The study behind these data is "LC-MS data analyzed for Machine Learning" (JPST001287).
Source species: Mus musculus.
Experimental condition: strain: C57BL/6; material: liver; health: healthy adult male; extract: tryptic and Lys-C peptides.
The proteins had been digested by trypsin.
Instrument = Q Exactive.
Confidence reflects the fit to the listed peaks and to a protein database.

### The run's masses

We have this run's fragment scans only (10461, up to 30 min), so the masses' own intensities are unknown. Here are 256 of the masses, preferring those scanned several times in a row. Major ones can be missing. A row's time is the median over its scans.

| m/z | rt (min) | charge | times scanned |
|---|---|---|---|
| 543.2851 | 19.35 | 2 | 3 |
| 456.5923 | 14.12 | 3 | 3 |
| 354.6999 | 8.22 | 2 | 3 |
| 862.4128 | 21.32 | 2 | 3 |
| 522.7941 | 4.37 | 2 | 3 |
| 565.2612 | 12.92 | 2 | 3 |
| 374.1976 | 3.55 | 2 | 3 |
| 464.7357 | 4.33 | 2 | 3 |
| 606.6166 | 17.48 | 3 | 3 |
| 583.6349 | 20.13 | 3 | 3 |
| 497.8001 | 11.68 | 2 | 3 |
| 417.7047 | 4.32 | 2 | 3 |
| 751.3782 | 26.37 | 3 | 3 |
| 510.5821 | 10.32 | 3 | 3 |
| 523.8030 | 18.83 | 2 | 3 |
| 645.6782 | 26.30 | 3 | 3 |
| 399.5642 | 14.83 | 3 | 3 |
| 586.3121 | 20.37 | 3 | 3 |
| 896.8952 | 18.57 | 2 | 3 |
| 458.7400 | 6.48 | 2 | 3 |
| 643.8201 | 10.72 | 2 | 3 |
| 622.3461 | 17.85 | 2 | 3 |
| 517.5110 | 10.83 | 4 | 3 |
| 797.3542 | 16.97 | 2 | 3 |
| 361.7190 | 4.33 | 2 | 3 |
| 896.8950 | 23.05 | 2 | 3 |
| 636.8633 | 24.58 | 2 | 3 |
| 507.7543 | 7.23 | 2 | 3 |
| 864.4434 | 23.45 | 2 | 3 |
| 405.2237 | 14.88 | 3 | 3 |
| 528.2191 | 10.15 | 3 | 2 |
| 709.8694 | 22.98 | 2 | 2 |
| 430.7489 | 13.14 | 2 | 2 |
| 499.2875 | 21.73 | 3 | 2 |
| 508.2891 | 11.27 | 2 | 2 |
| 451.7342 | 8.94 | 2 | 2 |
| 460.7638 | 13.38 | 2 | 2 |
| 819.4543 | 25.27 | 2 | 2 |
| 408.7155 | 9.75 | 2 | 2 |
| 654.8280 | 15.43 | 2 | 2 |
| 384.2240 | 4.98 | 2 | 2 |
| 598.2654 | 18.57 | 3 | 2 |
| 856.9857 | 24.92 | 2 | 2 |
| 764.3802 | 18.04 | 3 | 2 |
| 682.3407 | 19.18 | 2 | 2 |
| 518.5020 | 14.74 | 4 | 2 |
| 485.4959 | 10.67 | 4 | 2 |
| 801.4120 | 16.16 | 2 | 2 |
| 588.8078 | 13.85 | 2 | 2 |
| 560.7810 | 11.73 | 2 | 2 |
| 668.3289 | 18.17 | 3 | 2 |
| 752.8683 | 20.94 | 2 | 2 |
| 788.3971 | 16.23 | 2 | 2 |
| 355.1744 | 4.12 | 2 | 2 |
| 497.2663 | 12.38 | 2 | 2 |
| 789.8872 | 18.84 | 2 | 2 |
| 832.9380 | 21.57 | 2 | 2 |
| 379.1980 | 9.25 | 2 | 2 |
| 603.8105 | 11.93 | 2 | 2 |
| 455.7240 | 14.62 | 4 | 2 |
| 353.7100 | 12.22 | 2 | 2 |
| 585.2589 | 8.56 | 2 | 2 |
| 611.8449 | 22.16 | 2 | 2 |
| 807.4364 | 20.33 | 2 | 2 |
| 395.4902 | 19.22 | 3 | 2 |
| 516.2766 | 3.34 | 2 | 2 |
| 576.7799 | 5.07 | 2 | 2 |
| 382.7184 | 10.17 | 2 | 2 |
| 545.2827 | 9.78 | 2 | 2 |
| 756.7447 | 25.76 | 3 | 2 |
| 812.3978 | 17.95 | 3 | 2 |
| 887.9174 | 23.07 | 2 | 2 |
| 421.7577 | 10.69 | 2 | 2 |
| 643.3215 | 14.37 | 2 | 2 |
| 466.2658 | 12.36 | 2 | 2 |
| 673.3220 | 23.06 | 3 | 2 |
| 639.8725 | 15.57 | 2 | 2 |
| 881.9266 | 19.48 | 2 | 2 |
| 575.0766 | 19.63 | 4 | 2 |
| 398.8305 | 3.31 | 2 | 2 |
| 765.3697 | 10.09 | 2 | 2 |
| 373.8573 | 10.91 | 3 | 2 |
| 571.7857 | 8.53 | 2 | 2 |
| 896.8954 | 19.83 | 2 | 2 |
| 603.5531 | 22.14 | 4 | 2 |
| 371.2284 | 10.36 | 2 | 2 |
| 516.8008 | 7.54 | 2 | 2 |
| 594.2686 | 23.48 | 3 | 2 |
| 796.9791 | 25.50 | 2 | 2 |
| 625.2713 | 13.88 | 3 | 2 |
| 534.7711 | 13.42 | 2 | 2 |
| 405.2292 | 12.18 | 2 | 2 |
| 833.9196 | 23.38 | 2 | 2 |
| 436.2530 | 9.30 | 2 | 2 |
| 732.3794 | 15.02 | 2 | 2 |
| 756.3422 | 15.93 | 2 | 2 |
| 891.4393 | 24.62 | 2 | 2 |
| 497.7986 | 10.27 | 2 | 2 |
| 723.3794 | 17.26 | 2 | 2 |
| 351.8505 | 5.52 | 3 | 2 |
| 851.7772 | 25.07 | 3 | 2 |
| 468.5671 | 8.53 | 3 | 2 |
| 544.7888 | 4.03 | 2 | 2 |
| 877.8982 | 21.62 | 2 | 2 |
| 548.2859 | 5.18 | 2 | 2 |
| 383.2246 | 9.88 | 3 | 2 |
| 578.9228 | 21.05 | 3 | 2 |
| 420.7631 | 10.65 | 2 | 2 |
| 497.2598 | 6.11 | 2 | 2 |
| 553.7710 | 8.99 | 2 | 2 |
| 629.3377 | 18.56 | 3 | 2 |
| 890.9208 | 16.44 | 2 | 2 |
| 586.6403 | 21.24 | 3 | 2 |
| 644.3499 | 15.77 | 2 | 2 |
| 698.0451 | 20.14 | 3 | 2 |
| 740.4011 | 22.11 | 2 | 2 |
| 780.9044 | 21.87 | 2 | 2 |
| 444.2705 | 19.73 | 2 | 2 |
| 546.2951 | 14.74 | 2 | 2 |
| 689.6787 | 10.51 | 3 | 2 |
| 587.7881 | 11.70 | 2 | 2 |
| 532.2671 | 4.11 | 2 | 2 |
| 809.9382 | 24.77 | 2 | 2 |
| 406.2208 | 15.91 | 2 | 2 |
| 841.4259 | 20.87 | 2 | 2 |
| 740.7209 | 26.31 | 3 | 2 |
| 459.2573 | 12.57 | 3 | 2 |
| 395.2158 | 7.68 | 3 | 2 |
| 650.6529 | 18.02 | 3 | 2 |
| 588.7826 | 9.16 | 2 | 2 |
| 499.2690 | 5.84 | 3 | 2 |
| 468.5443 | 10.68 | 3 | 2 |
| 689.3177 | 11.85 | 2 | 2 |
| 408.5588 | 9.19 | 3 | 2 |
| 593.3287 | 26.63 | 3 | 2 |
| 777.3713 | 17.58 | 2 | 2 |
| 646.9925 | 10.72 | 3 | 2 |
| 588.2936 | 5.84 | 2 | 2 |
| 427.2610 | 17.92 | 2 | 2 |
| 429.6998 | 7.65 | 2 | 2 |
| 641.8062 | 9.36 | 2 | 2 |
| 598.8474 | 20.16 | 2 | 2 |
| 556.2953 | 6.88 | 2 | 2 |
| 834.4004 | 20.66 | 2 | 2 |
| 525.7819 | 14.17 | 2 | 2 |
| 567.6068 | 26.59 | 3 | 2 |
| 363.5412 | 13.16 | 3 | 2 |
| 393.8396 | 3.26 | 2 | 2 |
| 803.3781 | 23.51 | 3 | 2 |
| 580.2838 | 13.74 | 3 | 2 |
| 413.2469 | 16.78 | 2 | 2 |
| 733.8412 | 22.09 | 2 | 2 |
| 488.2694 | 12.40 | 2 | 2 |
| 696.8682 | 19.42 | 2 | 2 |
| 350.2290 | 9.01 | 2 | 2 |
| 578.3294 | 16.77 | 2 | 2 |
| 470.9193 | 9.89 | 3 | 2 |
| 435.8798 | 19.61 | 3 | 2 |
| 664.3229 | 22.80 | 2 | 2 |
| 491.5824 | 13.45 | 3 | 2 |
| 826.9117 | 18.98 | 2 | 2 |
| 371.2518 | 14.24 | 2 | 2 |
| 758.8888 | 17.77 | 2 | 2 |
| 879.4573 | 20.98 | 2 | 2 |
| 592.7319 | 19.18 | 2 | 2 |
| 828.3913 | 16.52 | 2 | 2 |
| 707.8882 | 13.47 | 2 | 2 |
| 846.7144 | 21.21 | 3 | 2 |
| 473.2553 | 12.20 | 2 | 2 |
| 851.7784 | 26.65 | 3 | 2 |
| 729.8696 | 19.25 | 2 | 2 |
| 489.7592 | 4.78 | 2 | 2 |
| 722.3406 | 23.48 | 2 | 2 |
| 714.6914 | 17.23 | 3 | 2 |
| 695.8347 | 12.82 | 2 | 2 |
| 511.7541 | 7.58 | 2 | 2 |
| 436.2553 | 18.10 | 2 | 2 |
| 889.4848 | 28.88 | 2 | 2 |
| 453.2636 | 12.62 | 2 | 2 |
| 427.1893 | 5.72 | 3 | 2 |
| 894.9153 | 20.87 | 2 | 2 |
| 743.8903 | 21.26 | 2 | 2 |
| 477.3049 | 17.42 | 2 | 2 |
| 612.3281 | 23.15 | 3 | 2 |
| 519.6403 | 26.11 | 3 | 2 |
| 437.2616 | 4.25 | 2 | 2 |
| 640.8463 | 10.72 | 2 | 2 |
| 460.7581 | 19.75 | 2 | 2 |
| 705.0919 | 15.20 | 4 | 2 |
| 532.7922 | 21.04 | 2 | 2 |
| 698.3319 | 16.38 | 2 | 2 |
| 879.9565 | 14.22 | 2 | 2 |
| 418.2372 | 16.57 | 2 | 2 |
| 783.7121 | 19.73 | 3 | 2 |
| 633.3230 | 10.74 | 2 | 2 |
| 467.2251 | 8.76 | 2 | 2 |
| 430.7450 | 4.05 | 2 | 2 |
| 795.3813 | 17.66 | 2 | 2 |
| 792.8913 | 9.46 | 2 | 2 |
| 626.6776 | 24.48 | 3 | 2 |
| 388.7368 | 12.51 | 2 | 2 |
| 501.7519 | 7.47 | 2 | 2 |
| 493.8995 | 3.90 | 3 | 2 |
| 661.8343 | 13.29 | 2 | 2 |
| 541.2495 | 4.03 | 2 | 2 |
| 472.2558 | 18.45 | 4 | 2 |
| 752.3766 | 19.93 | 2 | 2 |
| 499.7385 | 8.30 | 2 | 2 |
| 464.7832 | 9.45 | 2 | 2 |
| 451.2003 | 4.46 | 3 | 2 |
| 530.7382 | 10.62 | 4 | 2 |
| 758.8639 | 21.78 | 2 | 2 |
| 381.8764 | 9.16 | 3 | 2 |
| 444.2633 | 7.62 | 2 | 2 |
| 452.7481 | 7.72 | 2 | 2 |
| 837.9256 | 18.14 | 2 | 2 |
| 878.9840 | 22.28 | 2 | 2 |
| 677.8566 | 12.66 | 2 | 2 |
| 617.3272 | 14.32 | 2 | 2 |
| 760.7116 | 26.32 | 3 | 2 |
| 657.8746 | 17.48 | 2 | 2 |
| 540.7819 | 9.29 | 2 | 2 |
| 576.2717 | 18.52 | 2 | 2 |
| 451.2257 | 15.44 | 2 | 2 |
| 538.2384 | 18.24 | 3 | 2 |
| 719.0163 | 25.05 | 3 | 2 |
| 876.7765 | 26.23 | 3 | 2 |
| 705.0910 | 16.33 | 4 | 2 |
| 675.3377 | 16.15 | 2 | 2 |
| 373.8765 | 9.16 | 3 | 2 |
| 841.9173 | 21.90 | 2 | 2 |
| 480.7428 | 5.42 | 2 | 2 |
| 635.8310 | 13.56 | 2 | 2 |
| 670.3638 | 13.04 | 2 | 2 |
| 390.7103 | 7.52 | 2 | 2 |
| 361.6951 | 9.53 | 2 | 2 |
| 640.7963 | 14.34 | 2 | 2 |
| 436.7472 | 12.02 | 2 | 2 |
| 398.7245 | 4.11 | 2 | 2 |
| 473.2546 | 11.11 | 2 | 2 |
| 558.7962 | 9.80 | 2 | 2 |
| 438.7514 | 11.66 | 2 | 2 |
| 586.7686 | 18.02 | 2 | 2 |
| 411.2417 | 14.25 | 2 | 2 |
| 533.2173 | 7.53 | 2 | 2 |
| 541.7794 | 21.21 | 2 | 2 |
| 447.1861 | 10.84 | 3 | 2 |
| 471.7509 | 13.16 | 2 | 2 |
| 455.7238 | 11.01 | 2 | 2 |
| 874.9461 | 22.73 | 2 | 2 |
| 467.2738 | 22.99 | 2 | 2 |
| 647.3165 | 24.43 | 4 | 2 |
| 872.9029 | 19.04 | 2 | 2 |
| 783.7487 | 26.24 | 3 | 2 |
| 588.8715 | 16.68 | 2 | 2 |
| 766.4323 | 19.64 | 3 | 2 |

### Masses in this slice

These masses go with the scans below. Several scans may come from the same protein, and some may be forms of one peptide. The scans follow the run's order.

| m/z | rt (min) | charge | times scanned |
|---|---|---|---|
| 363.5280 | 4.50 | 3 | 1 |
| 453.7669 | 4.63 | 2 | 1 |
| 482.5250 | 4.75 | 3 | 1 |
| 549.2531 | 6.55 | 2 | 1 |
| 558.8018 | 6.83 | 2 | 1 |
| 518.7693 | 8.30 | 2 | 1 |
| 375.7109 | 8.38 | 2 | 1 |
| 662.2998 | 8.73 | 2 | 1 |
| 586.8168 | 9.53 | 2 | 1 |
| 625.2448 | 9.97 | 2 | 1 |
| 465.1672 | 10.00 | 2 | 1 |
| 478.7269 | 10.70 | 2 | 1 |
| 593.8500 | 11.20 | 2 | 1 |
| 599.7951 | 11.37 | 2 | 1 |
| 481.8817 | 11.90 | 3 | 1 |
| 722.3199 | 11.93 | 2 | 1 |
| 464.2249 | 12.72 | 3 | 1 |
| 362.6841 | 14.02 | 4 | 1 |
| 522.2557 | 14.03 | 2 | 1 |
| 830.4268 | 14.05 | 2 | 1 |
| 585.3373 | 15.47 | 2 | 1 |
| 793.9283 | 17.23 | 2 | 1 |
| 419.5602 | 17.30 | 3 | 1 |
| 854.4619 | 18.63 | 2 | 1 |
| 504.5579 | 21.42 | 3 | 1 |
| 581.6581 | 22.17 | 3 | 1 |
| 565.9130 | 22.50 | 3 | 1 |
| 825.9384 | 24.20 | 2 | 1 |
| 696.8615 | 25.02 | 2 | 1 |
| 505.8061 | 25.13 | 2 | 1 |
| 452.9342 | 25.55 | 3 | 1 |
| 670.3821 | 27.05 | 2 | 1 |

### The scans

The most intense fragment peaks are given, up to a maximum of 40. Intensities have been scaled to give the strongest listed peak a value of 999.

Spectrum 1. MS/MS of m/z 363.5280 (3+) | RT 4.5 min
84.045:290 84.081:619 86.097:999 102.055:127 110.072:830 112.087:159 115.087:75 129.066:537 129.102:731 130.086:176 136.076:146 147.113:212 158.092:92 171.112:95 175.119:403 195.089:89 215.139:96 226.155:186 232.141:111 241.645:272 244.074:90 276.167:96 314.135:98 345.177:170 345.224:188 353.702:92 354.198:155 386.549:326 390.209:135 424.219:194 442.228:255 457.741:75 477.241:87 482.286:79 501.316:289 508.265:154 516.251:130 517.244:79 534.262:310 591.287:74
Ion assignments: 175.119 = y1, 276.167 = y2, 390.209 = y3, 477.241 = y4, 534.262 = y5, 226.155 = b2, 442.228 = b4, 158.092 = y1-NH3, 516.251 = y5-H2O, 424.219 = b4-H2O, 314.135 = internal-PDT, 84.081 = immonium K-NH3, 86.097 = immonium L/I, 112.087 = immonium R-NH3
Rank 1: KPDTLGSNTR, very strong, 99%
Protein: UDP-glucuronosyltransferase (Ugt2b1, Q8R084)

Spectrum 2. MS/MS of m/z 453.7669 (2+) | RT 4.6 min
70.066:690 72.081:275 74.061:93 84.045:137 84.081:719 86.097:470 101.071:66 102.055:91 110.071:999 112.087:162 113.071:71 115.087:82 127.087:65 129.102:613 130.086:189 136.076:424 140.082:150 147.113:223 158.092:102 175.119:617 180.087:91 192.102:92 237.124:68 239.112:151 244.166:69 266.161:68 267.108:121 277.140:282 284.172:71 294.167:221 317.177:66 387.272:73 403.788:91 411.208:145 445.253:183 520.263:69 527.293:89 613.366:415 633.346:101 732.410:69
Ion assignments: 175.119 = y1, 387.272 = y3, 520.263 = b4, 633.346 = b5, 317.177 = b5++, 732.410 = b6, 158.092 = y1-NH3, 445.253 = precursor-NH3++, 72.081 = immonium V, 84.081 = immonium K-NH3, 86.097 = immonium L/I, 112.087 = immonium R-NH3
Rank 1: KLM[Oxidation]MLVR, weak, 50%; else KLMM[Oxidation]LVR, very weak, 35%; else another sequence or form, very weak, 15%
Positional isomers that this scan does not fully resolve.
Protein: Zinc finger SWIM domain-containing protein 6 (Zswim6, Q80TB7)

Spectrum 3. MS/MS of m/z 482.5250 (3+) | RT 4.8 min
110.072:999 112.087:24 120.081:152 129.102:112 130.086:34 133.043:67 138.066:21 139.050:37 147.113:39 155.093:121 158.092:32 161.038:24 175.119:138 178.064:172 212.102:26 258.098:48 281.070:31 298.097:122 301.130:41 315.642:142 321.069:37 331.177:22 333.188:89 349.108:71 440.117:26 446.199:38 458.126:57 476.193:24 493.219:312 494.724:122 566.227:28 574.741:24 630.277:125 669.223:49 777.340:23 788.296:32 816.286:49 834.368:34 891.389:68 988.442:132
Ion assignments: 175.119 = y1, 333.188 = y3, 493.219 = y4, 630.277 = y5, 315.642 = y5++, 777.340 = y6, 834.368 = y7, 891.389 = y8, 446.199 = y8++, 988.442 = y9, 494.724 = y9++, 574.741 = y10++, 298.097 = b2, 458.126 = b3, 669.223 = b6, 816.286 = b7, 158.092 = y1-NH3, 476.193 = y4-NH3, 566.227 = y10-NH3++, 440.117 = b3-H2O, 788.296 = a7, 212.102 = internal-PGG, 321.069 = internal-C[Carbamidomethyl]C[Carbamidomethyl], 110.072 = immonium H, 112.087 = immonium R-NH3, 120.081 = immonium F, 133.043 = immonium C(cam)
Rank 1: HC[Carbamidomethyl]C[Carbamidomethyl]PGGFHC[Carbamidomethyl]SAR, very strong, 99%
Protein: Progranulin (Grn, P28798)

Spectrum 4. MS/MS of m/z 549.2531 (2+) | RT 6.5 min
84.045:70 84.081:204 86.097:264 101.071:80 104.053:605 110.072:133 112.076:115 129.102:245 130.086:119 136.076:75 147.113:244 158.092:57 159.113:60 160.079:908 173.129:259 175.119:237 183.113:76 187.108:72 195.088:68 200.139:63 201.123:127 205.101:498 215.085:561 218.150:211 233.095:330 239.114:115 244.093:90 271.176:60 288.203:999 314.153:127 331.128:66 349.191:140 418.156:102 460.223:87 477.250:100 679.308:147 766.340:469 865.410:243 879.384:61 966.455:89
Ion assignments: 147.113 = y1, 218.150 = y2, 349.191 = y3, 477.250 = y4, 679.308 = y6, 766.340 = y7, 865.410 = y8, 966.455 = y9, 233.095 = b2, 129.102 = y1-H2O, 130.086 = y1-NH3, 200.139 = y2-H2O, 201.123 = y2-NH3, 460.223 = y4-NH3, 215.085 = b2-H2O, 314.153 = b3-H2O, 205.101 = a2, 159.113 = internal-VS-CO, 187.108 = internal-VS, 244.093 = internal-DQ, 418.156 = internal-SSDQ, 84.045 = immonium Q-NH3, 84.081 = immonium K-NH3, 101.071 = immonium Q, 104.053 = immonium M
Rank 1: MTVSSDQMAK, very strong, 99%
Protein: Carbonic anhydrase 3 (Ca3, P16015)

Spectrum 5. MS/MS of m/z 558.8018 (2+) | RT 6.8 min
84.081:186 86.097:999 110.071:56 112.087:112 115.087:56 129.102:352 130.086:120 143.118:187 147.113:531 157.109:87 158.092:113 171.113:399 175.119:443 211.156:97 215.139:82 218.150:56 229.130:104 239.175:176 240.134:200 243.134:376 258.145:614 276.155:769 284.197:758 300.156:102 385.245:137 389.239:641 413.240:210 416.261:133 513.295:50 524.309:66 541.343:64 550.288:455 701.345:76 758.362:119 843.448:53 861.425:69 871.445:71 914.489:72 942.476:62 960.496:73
Ion assignments: 175.119 = y1, 416.261 = y4, 861.425 = y8, 960.496 = y9, 701.345 = b6, 758.362 = b7, 871.445 = b8, 942.476 = b9, 157.109 = y1-H2O, 158.092 = y1-NH3, 229.130 = y2-NH3, 843.448 = a8, 914.489 = a9, 550.288 = precursor-NH3++, 300.156 = internal-EGL, 86.097 = immonium L/I, 112.087 = immonium R-NH3
Rank 1: RVC[Carbamidomethyl]VGEGLAR, very strong, 99%
Protein: Cytochrome P450 2E1 (Cyp2e1, Q05421)

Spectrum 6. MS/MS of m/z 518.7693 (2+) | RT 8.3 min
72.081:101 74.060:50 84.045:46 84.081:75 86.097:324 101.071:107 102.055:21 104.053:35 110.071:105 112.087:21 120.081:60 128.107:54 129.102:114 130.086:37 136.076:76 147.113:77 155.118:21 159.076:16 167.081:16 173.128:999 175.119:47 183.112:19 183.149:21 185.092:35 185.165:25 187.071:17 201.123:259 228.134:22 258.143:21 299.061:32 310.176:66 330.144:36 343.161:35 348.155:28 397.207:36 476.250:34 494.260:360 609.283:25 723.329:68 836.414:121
Ion assignments: 147.113 = y1, 310.176 = y2, 397.207 = y3, 494.260 = y4, 609.283 = y5, 723.329 = y6, 836.414 = y7, 201.123 = b2, 129.102 = y1-H2O, 130.086 = y1-NH3, 476.250 = y4-H2O, 183.112 = b2-H2O, 74.060 = a1, 173.128 = a2, 167.081 = internal-PS-H2O, 185.092 = internal-PS, 228.134 = internal-IN, 330.144 = internal-PSY-H2O, 343.161 = internal-IND, 348.155 = internal-PSY, 72.081 = immonium V, 84.081 = immonium K-NH3, 86.097 = immonium L/I, 136.076 = immonium Y
Rank 1: TVINDPSYK, very strong, 99%
Protein: UDP-glucuronosyltransferase (Ugt2b1, Q8R084)

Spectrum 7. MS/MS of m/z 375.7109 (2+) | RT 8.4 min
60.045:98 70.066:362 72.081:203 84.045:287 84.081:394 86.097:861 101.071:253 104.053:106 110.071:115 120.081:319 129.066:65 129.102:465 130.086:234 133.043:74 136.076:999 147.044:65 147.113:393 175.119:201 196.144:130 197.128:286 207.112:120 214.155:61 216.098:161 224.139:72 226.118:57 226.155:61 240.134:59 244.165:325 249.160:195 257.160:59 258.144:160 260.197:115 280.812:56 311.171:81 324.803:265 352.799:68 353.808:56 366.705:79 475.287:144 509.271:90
Ion assignments: 147.113 = y1, 260.197 = y2, 475.287 = y5, 129.102 = y1-H2O, 130.086 = y1-NH3, 101.071 = a1, 366.705 = precursor-H2O++, 216.098 = internal-TGG, 84.045 = immonium Q-NH3, 84.081 = immonium K-NH3, 86.097 = immonium L/I, 120.081 = immonium F
Rank 1: QFTGGLK, weak, 60%; else another sequence or form, weak, 40%

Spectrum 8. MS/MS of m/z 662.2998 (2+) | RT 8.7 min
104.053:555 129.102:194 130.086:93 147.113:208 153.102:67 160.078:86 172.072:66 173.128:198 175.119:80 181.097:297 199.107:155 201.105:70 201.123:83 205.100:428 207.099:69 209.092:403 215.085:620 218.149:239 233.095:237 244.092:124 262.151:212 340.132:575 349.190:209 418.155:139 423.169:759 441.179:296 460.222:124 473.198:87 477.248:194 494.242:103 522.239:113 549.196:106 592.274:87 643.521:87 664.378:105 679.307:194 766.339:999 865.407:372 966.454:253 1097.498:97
Relative to scan 4, this peptide measures about 226.09 Da heavier. The peaks in common include that scan's y1, y2, y3, y4, y6, y7, y8 and y9.
Ion assignments: 147.113 = y1, 218.149 = y2, 349.190 = y3, 477.248 = y4, 592.274 = y5, 679.307 = y6, 766.339 = y7, 865.407 = y8, 966.454 = y9, 1097.498 = y10, 129.102 = y1-H2O, 130.086 = y1-NH3, 201.123 = y2-NH3, 460.222 = y4-NH3, 209.092 = b2-H2O, 340.132 = b3-H2O, 441.179 = b4-H2O, 199.107 = a2, 205.100 = internal-MT-CO, 215.085 = internal-MT-H2O, 233.095 = internal-MT, 244.092 = internal-DQ, 418.155 = internal-SSDQ, 104.053 = immonium M
Rank 1: EPMTVSSDQMAK, very strong, 99%
Protein: Carbonic anhydrase 3 (Ca3, P16015)

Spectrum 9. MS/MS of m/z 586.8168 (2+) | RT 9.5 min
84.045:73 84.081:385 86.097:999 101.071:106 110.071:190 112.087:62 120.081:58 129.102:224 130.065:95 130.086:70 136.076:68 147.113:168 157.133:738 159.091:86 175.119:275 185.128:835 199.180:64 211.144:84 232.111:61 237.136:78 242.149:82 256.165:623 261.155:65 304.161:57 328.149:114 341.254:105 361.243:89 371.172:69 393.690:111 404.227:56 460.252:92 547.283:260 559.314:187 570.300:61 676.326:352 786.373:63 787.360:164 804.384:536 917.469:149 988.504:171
Ion assignments: 175.119 = y1, 304.161 = y2, 460.252 = y4, 547.283 = y5, 676.326 = y6, 804.384 = y7, 917.469 = y8, 988.504 = y9, 185.128 = b2, 256.165 = b3, 786.373 = y7-H2O, 787.360 = y7-NH3, 393.690 = y7-H2O++, 157.133 = a2, 242.149 = internal-IQ, 84.045 = immonium E-H2O, 86.097 = immonium L/I, 101.071 = immonium Q, 112.087 = immonium R-NH3
Rank 1: LAAIQESGVER, very strong, 99%
Protein: Proteasome subunit beta type-6 (Psmb6, Q60692)

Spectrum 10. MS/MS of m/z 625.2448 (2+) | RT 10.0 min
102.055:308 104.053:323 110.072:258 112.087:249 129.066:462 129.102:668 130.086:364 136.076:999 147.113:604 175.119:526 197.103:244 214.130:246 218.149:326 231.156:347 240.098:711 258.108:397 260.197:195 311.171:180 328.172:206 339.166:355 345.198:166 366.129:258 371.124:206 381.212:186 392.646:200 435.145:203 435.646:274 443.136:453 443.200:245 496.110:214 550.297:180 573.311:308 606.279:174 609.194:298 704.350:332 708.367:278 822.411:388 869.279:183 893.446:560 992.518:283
Ion assignments: 147.113 = y1, 218.149 = y2, 381.212 = y3, 214.130 = b2, 328.172 = b3, 496.110 = b4, 609.194 = b5, 869.279 = b7, 435.145 = b7++, 129.102 = y1-H2O, 130.086 = y1-NH3, 197.103 = b2-NH3, 102.055 = immonium E, 104.053 = immonium M, 112.087 = immonium R-NH3, 136.076 = immonium Y
Rank 1: GRNDLMEYAK with an iron(III) ion in place of three protons (+52.911 Da); the site is not settled, strong, 90%
Protein: Argininosuccinate synthase (Ass1, P16460)

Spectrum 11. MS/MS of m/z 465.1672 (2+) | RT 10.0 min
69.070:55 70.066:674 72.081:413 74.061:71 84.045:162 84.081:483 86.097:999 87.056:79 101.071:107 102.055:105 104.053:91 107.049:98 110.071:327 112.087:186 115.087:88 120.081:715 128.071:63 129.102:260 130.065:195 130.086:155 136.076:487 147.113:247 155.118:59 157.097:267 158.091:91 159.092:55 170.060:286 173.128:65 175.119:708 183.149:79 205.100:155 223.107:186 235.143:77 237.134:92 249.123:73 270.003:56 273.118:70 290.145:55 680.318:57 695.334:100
Ion assignments: none
Rank 1: no peptide assigned

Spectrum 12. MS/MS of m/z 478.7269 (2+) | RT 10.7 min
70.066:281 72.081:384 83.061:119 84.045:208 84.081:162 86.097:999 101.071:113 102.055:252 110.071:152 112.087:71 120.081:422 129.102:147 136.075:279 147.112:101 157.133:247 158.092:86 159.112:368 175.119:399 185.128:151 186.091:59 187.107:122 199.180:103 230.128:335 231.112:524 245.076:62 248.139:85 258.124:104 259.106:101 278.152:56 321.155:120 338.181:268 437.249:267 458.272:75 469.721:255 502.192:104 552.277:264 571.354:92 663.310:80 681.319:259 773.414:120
Ion assignments: 175.119 = y1, 338.181 = y2, 437.249 = y3, 552.277 = y4, 681.319 = y5, 158.092 = y1-NH3, 321.155 = y2-NH3, 663.310 = y5-H2O, 258.124 = b2-H2O, 259.106 = b2-NH3, 502.192 = b4-H2O, 101.071 = a1, 248.139 = a2, 469.721 = precursor-H2O++, 245.076 = internal-ED, 72.081 = immonium V, 84.045 = immonium E-H2O, 102.055 = immonium E, 112.087 = immonium R-NH3, 120.081 = immonium F, 136.075 = immonium Y
Rank 1: QFEDVYR, very strong, 99%
Protein: Arylacetamide deacetylase (Aadac, Q99PG0)

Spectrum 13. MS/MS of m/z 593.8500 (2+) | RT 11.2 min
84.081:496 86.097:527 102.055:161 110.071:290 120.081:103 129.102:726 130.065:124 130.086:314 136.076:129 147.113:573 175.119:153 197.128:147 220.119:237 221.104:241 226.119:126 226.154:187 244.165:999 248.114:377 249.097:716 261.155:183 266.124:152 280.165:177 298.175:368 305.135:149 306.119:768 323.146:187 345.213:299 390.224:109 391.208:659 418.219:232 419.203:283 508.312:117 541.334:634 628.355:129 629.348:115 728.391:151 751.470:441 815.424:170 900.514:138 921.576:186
Ion assignments: 147.113 = y1, 244.165 = y2, 345.213 = y3, 541.334 = y5, 751.470 = y7, 921.576 = y9, 266.124 = b2, 323.146 = b3, 129.102 = y1-H2O, 130.086 = y1-NH3, 226.154 = y2-H2O, 248.114 = b2-H2O, 249.097 = b2-NH3, 305.135 = b3-H2O, 306.119 = b3-NH3, 418.219 = b4-H2O, 419.203 = b4-NH3, 628.355 = b6-H2O, 197.128 = internal-PV, 280.165 = internal-PVT-H2O, 298.175 = internal-PVT, 508.312 = internal-PIPVT, 84.081 = immonium K-NH3, 86.097 = immonium L/I, 110.071 = immonium H
Rank 1: QHGIPIPVTPK, very strong, 99%
Protein: Argininosuccinate synthase (Ass1, P16460)

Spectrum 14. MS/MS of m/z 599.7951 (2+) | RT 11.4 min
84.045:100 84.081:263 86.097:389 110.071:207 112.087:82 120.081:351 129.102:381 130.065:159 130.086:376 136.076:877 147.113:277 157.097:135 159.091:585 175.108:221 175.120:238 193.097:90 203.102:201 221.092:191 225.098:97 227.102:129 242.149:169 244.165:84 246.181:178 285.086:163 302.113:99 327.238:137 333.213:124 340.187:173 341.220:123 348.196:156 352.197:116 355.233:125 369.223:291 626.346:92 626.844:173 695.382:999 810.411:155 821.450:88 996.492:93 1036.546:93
Ion assignments: 175.120 = y1, 369.223 = y3, 695.382 = y6, 348.196 = y6++, 810.411 = y7, 996.492 = y8, 203.102 = b2, 352.197 = y3-NH3, 175.108 = a2, 84.045 = immonium Q-NH3, 112.087 = immonium R-NH3, 159.091 = immonium W
Rank 1: TTWDPTQPPR, very strong, 99%
Protein: Cytochrome P450 (Cyp2d22, Q9JKY7)

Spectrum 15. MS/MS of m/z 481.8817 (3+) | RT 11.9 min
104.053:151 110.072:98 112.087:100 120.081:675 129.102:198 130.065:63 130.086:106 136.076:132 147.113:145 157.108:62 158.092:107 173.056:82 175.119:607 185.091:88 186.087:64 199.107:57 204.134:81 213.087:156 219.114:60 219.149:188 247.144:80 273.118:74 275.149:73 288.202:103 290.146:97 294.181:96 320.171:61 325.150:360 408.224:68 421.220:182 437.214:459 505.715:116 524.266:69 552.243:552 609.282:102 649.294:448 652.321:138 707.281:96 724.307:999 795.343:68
Ion assignments: 175.119 = y1, 290.146 = y2, 437.214 = y3, 219.114 = y3++, 552.243 = y4, 649.294 = y5, 325.150 = y5++, 320.171 = b2, 421.220 = b3, 609.282 = b5, 724.307 = b6, 795.343 = b7, 157.108 = y1-H2O, 158.092 = y1-NH3, 273.118 = y2-NH3, 707.281 = b6-NH3, 173.056 = internal-GD, 185.091 = internal-PD-CO, 213.087 = internal-PD, 104.053 = immonium M, 112.087 = immonium R-NH3, 120.081 = immonium F, 136.076 = immonium Y
Rank 1: RYTMGDAPDFDR, very strong, 99%
Protein: Glutathione S-transferase Mu 1 (Gstm1, P10649)

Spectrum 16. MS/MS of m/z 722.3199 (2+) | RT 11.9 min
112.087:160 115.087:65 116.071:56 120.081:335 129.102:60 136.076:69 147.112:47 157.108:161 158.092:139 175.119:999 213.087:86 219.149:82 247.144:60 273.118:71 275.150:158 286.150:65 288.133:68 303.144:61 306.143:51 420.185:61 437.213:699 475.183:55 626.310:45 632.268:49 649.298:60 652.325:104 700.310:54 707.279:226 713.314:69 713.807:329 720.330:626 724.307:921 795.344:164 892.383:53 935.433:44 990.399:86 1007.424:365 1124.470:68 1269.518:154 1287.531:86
Same neutral mass as scan 15, in a different charge state and at about the same time. Shared peaks include that scan's b6, b7, y1, y3 and y5.
Ion assignments: 175.119 = y1, 437.213 = y3, 649.298 = y5, 720.330 = y6, 1124.470 = y10, 1287.531 = y11, 724.307 = b6, 795.344 = b7, 1007.424 = b9, 1269.518 = b11, 157.108 = y1-H2O, 158.092 = y1-NH3, 273.118 = y2-NH3, 420.185 = y3-NH3, 632.268 = y5-NH3, 303.144 = b2-NH3, 707.279 = b6-NH3, 990.399 = b9-NH3, 713.314 = precursor-H2O++, 713.807 = precursor-NH3++, 213.087 = internal-PD, 475.183 = internal-PDFD, 112.087 = immonium R-NH3, 120.081 = immonium F, 136.076 = immonium Y
Rank 1: RYTMGDAPDFDR, very strong, 99%
Protein: Glutathione S-transferase Mu 1 (Gstm1, P10649)

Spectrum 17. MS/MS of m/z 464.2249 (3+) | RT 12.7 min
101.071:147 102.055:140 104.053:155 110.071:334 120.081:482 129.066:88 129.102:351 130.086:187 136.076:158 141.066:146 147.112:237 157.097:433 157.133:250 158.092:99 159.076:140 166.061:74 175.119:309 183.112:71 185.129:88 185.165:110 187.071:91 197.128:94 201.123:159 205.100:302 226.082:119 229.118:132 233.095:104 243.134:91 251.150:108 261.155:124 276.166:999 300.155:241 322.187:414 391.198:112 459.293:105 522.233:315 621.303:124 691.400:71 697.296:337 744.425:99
Ion assignments: 175.119 = y1, 276.166 = y2, 522.233 = y4, 621.303 = y5, 187.071 = b2, 300.155 = b3, 158.092 = y1-NH3, 159.076 = a2, 101.071 = immonium Q, 102.055 = immonium E, 104.053 = immonium M
Rank 1: ADIVENQVMDTR, very strong, 99%
Protein: Glutathione S-transferase Mu 1 (Gstm1, P10649)

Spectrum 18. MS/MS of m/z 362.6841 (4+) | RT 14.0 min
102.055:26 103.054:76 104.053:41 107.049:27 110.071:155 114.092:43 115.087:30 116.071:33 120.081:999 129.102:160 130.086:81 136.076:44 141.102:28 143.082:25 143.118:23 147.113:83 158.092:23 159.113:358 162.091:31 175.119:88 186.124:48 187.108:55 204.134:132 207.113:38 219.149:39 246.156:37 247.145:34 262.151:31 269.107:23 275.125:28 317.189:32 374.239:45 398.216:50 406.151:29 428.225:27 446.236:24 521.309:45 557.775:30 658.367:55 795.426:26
Ion assignments: 147.113 = y1, 204.134 = y2, 159.113 = y3++, 374.239 = y4, 521.309 = y5, 658.367 = y6, 795.426 = y7, 398.216 = y7++, 557.775 = y10++, 129.102 = y1-H2O, 130.086 = y1-NH3, 186.124 = y2-H2O, 187.108 = y2-NH3, 207.113 = a2, 269.107 = internal-MH, 275.125 = internal-HH, 104.053 = immonium M, 110.071 = immonium H, 120.081 = immonium F
Rank 1: FSVSTMHHFGLGK, very strong, 99%
Protein: Cytochrome P450 (Cyp2d22, Q9JKY7)

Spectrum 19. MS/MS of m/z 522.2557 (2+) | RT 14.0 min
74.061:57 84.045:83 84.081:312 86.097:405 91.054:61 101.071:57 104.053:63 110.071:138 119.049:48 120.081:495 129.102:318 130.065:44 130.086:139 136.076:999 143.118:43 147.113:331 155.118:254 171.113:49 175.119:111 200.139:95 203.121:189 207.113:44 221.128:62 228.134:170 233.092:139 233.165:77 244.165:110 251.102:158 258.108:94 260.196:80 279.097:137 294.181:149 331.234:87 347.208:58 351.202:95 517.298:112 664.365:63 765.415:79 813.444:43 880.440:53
Ion assignments: 147.113 = y1, 260.196 = y2, 331.234 = y3, 517.298 = y5, 664.365 = y6, 765.415 = y7, 880.440 = y8, 279.097 = b2, 129.102 = y1-H2O, 130.086 = y1-NH3, 251.102 = a2, 258.108 = internal-GEA, 74.061 = immonium T, 84.045 = immonium E-H2O, 84.081 = immonium K-NH3, 86.097 = immonium L/I, 120.081 = immonium F, 136.076 = immonium Y
Rank 1: YN[Deamidated]TFGEALK, very strong, 99%
Protein: Carbonic anhydrase 3 (Ca3, P16015)

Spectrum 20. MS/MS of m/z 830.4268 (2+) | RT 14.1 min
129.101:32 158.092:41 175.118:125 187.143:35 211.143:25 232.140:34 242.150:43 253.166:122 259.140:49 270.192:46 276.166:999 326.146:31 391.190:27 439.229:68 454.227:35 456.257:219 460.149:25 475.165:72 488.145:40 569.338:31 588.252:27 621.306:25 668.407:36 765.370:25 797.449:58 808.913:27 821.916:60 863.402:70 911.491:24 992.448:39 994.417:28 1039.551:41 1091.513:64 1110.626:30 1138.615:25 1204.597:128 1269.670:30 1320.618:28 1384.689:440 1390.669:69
Against scan 17, the neutral mass is about 269.19 Da heavier. The peaks in common include that scan's y1, y2 and y5. Shifted by that mass: that scan's b2 to 456.257 (b4 here), b3 to 569.338 (b5 here).
Ion assignments: 175.118 = y1, 276.166 = y2, 391.190 = y3, 621.306 = y5, 863.402 = y7, 992.448 = y8, 1091.513 = y9, 1204.597 = y10, 1390.669 = y12, 270.192 = b2, 456.257 = b4, 569.338 = b5, 668.407 = b6, 797.449 = b7, 911.491 = b8, 1039.551 = b9, 1138.615 = b10, 1269.670 = b11, 1384.689 = b12, 158.092 = y1-NH3, 259.140 = y2-NH3, 765.370 = y13-NH3++, 253.166 = b2-NH3, 439.229 = b4-NH3, 1110.626 = a10, 821.916 = precursor-NH3++
Rank 1: IRADIVENQVMDTR, very strong, 99%
Protein: Glutathione S-transferase Mu 1 (Gstm1, P10649)

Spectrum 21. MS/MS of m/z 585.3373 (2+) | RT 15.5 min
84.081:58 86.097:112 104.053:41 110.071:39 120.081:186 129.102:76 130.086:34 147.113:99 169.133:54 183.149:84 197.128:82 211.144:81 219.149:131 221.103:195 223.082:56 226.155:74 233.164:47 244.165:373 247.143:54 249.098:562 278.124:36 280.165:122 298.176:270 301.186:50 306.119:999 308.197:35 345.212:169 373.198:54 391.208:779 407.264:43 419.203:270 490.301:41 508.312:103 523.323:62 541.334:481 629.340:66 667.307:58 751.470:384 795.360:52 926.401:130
Against scan 13, the neutral mass is about 17.03 Da lighter. Recurring here: scan 13's y1, y2, y3, y5 and y7. Moved by the same mass: that scan's b2 to 249.098, b3 to 306.119.
Ion assignments: 147.113 = y1, 244.165 = y2, 345.212 = y3, 541.334 = y5, 751.470 = y7, 249.098 = b2, 306.119 = b3, 419.203 = b4, 629.340 = b6, 129.102 = y1-H2O, 130.086 = y1-NH3, 226.155 = y2-H2O, 523.323 = y5-H2O, 221.103 = a2, 278.124 = a3, 391.208 = a4, 169.133 = internal-PV-CO, 183.149 = internal-IP-CO, 197.128 = internal-PV, 211.144 = internal-IP, 280.165 = internal-PVT-H2O, 298.176 = internal-PVT, 308.197 = internal-PIP, 407.264 = internal-PIPV, 508.312 = internal-PIPVT, 84.081 = immonium K-NH3, 86.097 = immonium L/I, 110.071 = immonium H
Rank 1: [Gln->pyro-Glu]-QHGIPIPVTPK, very strong, 99%
Protein: Argininosuccinate synthase (Ass1, P16460)

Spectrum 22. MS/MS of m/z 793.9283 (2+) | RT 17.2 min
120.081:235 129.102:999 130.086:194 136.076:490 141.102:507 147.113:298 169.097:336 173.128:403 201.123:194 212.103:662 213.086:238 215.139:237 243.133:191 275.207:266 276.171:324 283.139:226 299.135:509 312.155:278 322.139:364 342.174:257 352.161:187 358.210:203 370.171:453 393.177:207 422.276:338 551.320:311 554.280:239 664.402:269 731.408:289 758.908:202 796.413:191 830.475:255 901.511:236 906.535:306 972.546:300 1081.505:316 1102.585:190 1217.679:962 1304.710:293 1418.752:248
Ion assignments: 147.113 = y1, 275.207 = y2, 422.276 = y3, 551.320 = y4, 664.402 = y5, 906.535 = y7, 1217.679 = y10, 1304.710 = y11, 1418.752 = y12, 169.097 = b2, 283.139 = b3, 370.171 = b4, 129.102 = y1-H2O, 130.086 = y1-NH3, 352.161 = b4-H2O, 141.102 = a2, 342.174 = a4, 212.103 = internal-PN, 213.086 = internal-PD, 215.139 = internal-LE-CO, 243.133 = internal-LE, 276.171 = internal-FK, 299.135 = internal-PNS, 312.155 = internal-PDV, 554.280 = internal-PDVLE, 120.081 = immonium F
Rank 1: APNSPDVLEIEFKK, very strong, 99%
Protein: Argininosuccinate synthase (Ass1, P16460)

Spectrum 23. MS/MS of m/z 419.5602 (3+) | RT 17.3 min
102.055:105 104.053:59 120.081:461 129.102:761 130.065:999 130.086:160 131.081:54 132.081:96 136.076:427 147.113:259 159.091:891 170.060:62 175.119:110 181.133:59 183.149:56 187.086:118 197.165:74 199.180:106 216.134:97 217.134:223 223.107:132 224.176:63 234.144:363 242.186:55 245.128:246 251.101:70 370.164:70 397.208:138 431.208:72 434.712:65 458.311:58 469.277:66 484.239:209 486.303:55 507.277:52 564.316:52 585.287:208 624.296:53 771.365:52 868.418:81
Ion assignments: 147.113 = y1, 234.144 = y2, 397.208 = y3, 484.239 = y4, 585.287 = y5, 771.365 = y6, 242.186 = b2, 486.303 = b4, 129.102 = y1-H2O, 130.086 = y1-NH3, 216.134 = y2-H2O, 224.176 = b2-H2O, 469.277 = b4-NH3, 458.311 = a4, 217.134 = internal-PF-CO, 223.107 = internal-SY-CO, 245.128 = internal-PF, 251.101 = internal-SY, 431.208 = internal-PFW, 120.081 = immonium F, 136.076 = immonium Y, 159.091 = immonium W
Rank 1: KLPFWTSYSK, very strong, 99%
Protein: UDP-glucuronosyltransferase (Ugt2b1, Q8R084)

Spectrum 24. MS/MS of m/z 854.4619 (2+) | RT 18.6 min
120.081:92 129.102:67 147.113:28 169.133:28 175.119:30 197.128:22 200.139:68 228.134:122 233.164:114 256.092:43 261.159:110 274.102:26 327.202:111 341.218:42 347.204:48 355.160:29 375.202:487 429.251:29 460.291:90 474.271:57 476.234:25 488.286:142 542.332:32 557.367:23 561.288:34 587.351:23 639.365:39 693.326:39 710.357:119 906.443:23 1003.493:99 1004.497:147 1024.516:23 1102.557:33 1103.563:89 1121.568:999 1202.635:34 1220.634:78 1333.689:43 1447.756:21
Ion assignments: 175.119 = y1, 347.204 = y3, 710.357 = y6, 1024.516 = y9, 1121.568 = y10, 561.288 = y10++, 1220.634 = y11, 1447.756 = y13, 261.159 = b2, 375.202 = b3, 488.286 = b4, 587.351 = b5, 693.326 = y6-NH3, 1103.563 = y10-H2O, 1202.635 = y11-H2O, 233.164 = a2, 460.291 = a4, 169.133 = internal-VP-CO, 197.128 = internal-VP, 200.139 = internal-IN-CO, 228.134 = internal-IN, 327.202 = internal-NLV, 341.218 = internal-INL, 120.081 = immonium F
Rank 1: FINLVPSNLPHEATR, very strong, 99%
Protein: Cytochrome P450 2E1 (Cyp2e1, Q05421)
Likely also present: GESVMVVPTLSEEEAK (2+), giving 147.113 = y1, 274.102 = b3, 476.234 = y4, 906.443 = y8, 1003.493 = y9, 1102.557 = y10

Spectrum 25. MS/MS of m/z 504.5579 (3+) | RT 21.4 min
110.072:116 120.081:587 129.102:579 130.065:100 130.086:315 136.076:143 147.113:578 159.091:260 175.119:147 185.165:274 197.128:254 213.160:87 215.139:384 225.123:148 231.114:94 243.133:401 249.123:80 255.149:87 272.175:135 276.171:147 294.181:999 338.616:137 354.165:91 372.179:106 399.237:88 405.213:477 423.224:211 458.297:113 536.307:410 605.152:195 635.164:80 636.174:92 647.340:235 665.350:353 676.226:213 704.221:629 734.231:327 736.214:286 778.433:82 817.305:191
Ion assignments: 147.113 = y1, 294.181 = y2, 423.224 = y3, 536.307 = y4, 665.350 = y5, 778.433 = y6, 635.164 = b6, 734.231 = b7, 129.102 = y1-H2O, 130.086 = y1-NH3, 276.171 = y2-H2O, 405.213 = y3-H2O, 647.340 = y5-H2O, 185.165 = internal-VL-CO, 213.160 = internal-VL, 215.139 = internal-LE-CO, 225.123 = internal-LE-H2O, 243.133 = internal-LE, 354.165 = internal-EIE-H2O, 372.179 = internal-EIE, 120.081 = immonium F
Rank 1: APNSPDVLEIEFK, carrying an iron(III) ion in place of three protons (+52.911 Da) at an undetermined site, strong, 90%
Protein: Argininosuccinate synthase (Ass1, P16460)

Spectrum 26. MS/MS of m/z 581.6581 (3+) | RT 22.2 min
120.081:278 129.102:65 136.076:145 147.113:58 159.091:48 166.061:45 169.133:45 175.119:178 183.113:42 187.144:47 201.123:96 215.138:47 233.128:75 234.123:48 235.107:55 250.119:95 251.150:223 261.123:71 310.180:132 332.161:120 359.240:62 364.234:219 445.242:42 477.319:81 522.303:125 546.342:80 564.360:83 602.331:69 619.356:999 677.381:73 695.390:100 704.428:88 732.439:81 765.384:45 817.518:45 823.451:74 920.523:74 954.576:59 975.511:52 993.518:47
Ion assignments: 175.119 = y1, 359.240 = y3, 522.303 = y4, 619.356 = y5, 310.180 = y5++, 732.439 = y6, 920.523 = y8, 251.150 = b2, 364.234 = b3, 477.319 = b4, 695.390 = b6, 823.451 = b7, 602.331 = y5-NH3, 546.342 = b5-H2O, 677.381 = b6-H2O, 993.518 = b9-H2O, 183.113 = internal-IS-H2O, 187.144 = internal-TI-CO, 201.123 = internal-IS, 215.138 = internal-TI, 233.128 = internal-PY-CO, 235.107 = internal-YA, 261.123 = internal-PY, 332.161 = internal-ISM, 445.242 = internal-IPYA, 136.076 = immonium Y
Rank 1: IHLISMQSTIPYALR, very strong, 99%
Protein: Fibrinogen gamma chain (Fgg, Q8VCM7)

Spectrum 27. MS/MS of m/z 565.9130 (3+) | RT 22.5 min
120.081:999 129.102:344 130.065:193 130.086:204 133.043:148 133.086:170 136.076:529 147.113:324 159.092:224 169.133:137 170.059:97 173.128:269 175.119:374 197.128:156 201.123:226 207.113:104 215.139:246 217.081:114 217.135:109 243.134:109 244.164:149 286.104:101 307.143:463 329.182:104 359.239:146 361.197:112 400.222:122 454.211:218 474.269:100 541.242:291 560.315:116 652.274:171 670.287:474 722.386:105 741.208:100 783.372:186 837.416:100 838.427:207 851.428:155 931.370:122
Ion assignments: 147.113 = y1, 307.143 = y2, 454.211 = y3, 541.242 = y4, 670.287 = y5, 783.372 = y6, 201.123 = b2, 129.102 = y1-H2O, 130.086 = y1-NH3, 652.274 = y5-H2O, 173.128 = a2, 215.139 = internal-IE-CO, 217.081 = internal-SE, 243.134 = internal-IE, 120.081 = immonium F, 133.043 = immonium C(cam), 136.076 = immonium Y
Rank 1: ISSEYSDMIESFC[Carbamidomethyl]K, very strong, 99%
Protein: UDP-glucuronosyltransferase (Ugt2b1, Q8R084)
Likely also present: KWDSNVIETFDIAR (3+), giving 175.119 = y1, 359.239 = y3, 474.269 = y4, 722.386 = y6, 851.428 = y7

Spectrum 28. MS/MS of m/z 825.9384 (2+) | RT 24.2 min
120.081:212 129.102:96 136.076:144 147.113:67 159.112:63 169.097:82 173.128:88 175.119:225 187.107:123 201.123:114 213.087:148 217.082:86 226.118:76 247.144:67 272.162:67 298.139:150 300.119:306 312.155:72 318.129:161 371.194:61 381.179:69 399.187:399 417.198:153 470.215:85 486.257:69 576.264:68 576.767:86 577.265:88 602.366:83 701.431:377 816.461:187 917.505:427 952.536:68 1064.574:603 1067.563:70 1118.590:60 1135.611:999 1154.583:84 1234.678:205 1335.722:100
Ion assignments: 175.119 = y1, 602.366 = y5, 701.431 = y6, 816.461 = y7, 917.505 = y8, 1064.574 = y9, 1135.611 = y10, 1234.678 = y11, 1335.722 = y12, 187.107 = b2, 417.198 = b4, 1118.590 = y10-NH3, 169.097 = b2-H2O, 298.139 = b3-H2O, 399.187 = b4-H2O, 159.112 = a2, 173.128 = internal-TV-CO, 201.123 = internal-TV, 217.082 = internal-SE, 272.162 = internal-TVA, 300.119 = internal-SET-H2O, 318.129 = internal-SET, 120.081 = immonium F
Rank 1: VSETVAFTDVNSILR, very strong, 99%
Protein: Bifunctional glutamate/proline--tRNA ligase (Eprs1, Q8CGC7)

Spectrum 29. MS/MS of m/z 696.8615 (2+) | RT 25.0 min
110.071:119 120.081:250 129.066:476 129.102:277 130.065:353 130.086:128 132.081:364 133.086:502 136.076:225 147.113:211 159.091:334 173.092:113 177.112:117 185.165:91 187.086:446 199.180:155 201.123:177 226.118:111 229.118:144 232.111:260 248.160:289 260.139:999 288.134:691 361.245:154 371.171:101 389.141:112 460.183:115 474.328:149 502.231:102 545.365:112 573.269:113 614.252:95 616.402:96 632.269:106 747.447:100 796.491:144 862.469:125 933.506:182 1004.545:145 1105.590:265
Ion assignments: 147.113 = y1, 248.160 = y2, 361.245 = y3, 474.328 = y4, 545.365 = y5, 616.402 = y6, 747.447 = y7, 862.469 = y8, 933.506 = y9, 1004.545 = y10, 1105.590 = y11, 288.134 = b2, 129.102 = y1-H2O, 130.086 = y1-NH3, 371.171 = b3-H2O, 260.139 = a2, 173.092 = internal-TA, 159.091 = immonium W
Rank 1: TWTAADMAALITK, very strong, 99%
Protein: H-2 class I histocompatibility antigen, K-Q alpha chain (H2-K1, P14428) (or a close relative)

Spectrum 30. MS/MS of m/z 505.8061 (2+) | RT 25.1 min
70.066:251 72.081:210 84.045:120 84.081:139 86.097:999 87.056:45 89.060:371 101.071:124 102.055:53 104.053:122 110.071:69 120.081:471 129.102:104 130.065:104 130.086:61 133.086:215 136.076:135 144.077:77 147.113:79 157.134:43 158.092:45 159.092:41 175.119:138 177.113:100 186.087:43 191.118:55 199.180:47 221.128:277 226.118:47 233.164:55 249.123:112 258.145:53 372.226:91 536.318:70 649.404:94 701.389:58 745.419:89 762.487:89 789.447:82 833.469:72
Ion assignments: 175.119 = y1, 536.318 = y4, 649.404 = y5, 762.487 = y6, 249.123 = b2, 158.092 = y1-NH3, 221.128 = a2, 86.097 = immonium L/I, 120.081 = immonium F
Rank 1: TFILTFIR, very strong, 99%
Protein: Vitamin K-dependent protein C (Proc, P33587)

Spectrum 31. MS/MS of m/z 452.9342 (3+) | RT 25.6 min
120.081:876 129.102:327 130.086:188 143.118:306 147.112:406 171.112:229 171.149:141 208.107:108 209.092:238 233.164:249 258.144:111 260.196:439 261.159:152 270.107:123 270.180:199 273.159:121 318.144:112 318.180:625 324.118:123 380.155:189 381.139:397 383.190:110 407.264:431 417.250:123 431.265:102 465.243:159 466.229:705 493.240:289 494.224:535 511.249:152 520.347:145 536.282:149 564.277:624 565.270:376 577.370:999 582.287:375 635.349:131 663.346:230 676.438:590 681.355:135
Ion assignments: 147.112 = y1, 260.196 = y2, 407.264 = y3, 520.347 = y4, 577.370 = y5, 676.438 = y6, 511.249 = b5, 582.287 = b6, 681.355 = b7, 129.102 = y1-H2O, 130.086 = y1-NH3, 208.107 = b2-H2O, 209.092 = b2-NH3, 324.118 = b3-NH3, 380.155 = b4-H2O, 381.139 = b4-NH3, 493.240 = b5-H2O, 494.224 = b5-NH3, 564.277 = b6-H2O, 663.346 = b7-H2O, 143.118 = internal-GI-CO, 171.112 = internal-GI, 233.164 = internal-IF-CO, 261.159 = internal-IF, 270.107 = internal-PDG, 270.180 = internal-AVV, 318.180 = internal-GIF, 383.190 = internal-PDGI, 417.250 = internal-VGIF, 431.265 = internal-GIFL, 120.081 = immonium F
Rank 1: QPDGIAVVGIFLK, very strong, 99%
Protein: Carbonic anhydrase 3 (Ca3, P16015)

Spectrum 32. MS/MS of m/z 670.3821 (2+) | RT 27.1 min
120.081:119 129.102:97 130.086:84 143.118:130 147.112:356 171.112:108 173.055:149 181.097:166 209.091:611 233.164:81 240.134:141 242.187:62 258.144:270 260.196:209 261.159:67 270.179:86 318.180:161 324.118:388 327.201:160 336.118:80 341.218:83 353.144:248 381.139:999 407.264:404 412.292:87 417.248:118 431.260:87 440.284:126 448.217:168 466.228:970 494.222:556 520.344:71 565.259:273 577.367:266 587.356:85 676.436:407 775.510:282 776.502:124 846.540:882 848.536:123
Relative to scan 31, this peptide measures about 17.03 Da lighter. The peaks in common include scan 31's y1, y2, y3, y4, y5 and y6. Moved by the same mass: scan 31's b5 to 494.222, b6 to 565.259.
Ion assignments: 147.112 = y1, 260.196 = y2, 407.264 = y3, 520.344 = y4, 577.367 = y5, 676.436 = y6, 775.510 = y7, 846.540 = y8, 209.091 = b2, 324.118 = b3, 381.139 = b4, 494.222 = b5, 565.259 = b6, 129.102 = y1-H2O, 130.086 = y1-NH3, 242.187 = y2-H2O, 181.097 = a2, 353.144 = a4, 466.228 = a5, 143.118 = internal-GI-CO, 171.112 = internal-GI, 173.055 = internal-DG, 233.164 = internal-IF-CO, 261.159 = internal-IF, 270.179 = internal-AVV, 318.180 = internal-GIF, 327.201 = internal-AVVG, 341.218 = internal-GIAV, 417.248 = internal-VGIF, 431.260 = internal-GIFL, 120.081 = immonium F
Rank 1: [Gln->pyro-Glu]-QPDGIAVVGIFLK, very strong, 99%
Protein: Carbonic anhydrase 3 (Ca3, P16015)

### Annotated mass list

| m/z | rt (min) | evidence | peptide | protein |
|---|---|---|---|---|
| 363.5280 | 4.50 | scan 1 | KPDTLGSNTR | Ugt2b1 |
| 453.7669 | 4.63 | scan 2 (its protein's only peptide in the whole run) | KLM[Oxidation]MLVR (site uncertain) | Zswim6 (rests on one peptide) |
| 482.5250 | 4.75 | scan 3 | HC[Carbamidomethyl]C[Carbamidomethyl]PGGFHC[Carbamidomethyl]SAR | Grn |
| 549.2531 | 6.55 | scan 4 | MTVSSDQMAK | Ca3 |
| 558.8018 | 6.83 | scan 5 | RVC[Carbamidomethyl]VGEGLAR | Cyp2e1 |
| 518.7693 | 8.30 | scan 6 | TVINDPSYK | Ugt2b1 |
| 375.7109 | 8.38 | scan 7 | QFTGGLK (uncertain) | - |
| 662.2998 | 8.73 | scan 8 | EPMTVSSDQMAK | Ca3 |
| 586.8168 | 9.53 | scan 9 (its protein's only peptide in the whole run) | LAAIQESGVER | Psmb6 (rests on one peptide) |
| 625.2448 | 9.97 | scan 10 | GRNDLMEYAK and an iron(III) ion in place of three protons (+52.911 Da), position not fixed by the fragments | Ass1 |
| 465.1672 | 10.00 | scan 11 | no label | - |
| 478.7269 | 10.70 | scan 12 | QFEDVYR | Aadac |
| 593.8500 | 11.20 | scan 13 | QHGIPIPVTPK | Ass1 |
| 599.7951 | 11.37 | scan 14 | TTWDPTQPPR | Cyp2d22 |
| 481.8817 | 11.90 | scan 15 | RYTMGDAPDFDR | Gstm1 |
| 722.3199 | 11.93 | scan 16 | RYTMGDAPDFDR | Gstm1 |
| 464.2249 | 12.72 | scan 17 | ADIVENQVMDTR | Gstm1 |
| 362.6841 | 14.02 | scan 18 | FSVSTMHHFGLGK | Cyp2d22 |
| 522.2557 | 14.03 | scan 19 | YN[Deamidated]TFGEALK | Ca3 |
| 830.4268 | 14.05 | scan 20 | IRADIVENQVMDTR | Gstm1 |
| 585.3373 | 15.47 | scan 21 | [Gln->pyro-Glu]-QHGIPIPVTPK | Ass1 |
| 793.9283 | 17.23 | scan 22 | APNSPDVLEIEFKK | Ass1 |
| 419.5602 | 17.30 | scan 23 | KLPFWTSYSK | Ugt2b1 |
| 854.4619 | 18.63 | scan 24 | FINLVPSNLPHEATR | Cyp2e1 |
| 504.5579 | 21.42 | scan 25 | APNSPDVLEIEFK + an iron(III) ion in place of three protons (+52.911 Da) (site open) | Ass1 |
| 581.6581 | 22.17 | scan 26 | IHLISMQSTIPYALR | Fgg |
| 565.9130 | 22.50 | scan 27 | ISSEYSDMIESFC[Carbamidomethyl]K | Ugt2b1 |
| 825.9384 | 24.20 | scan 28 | VSETVAFTDVNSILR | Eprs1 |
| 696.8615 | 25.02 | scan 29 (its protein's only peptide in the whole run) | TWTAADMAALITK | H2-K1 (or a close relative) (rests on one peptide) |
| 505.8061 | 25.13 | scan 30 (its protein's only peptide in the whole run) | TFILTFIR | Proc (rests on one peptide) |
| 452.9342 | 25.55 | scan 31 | QPDGIAVVGIFLK | Ca3 |
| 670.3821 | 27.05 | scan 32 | [Gln->pyro-Glu]-QPDGIAVVGIFLK | Ca3 |

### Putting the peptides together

- Scans 1, 6, 23 and 27: 4 peptides of UDP-glucuronosyltransferase (Ugt2b1, Q8R084). These scans cover residues 103-112, 116-129, 344-353 and 432-440 of its 529 residues.
- Scans 4, 8, 19, 31 and 32: 4 peptides of Carbonic anhydrase 3 (Ca3, P16015). These scans cover residues 127-148 and 213-224 of its 260 residues.
- Scans 5 and 24: 2 peptides of Cytochrome P450 2E1 (Cyp2e1, Q05421). These scans cover residues 360-374 and 435-444 of its 493 residues.
- Scans 10, 13, 21, 22 and 25: 4 peptides of Argininosuccinate synthase (Ass1, P16460). These scans cover residues 156-176 and 216-229 of its 412 residues.
- Scans 14 and 18: 2 peptides of Cytochrome P450 (Cyp2d22, Q9JKY7). These scans cover residues 137-149 and 263-272 of its 500 residues.
- Scans 15, 16, 17 and 20: 3 peptides of Glutathione S-transferase Mu 1 (Gstm1, P10649). These scans cover residues 32-43 and 95-108 of its 218 residues.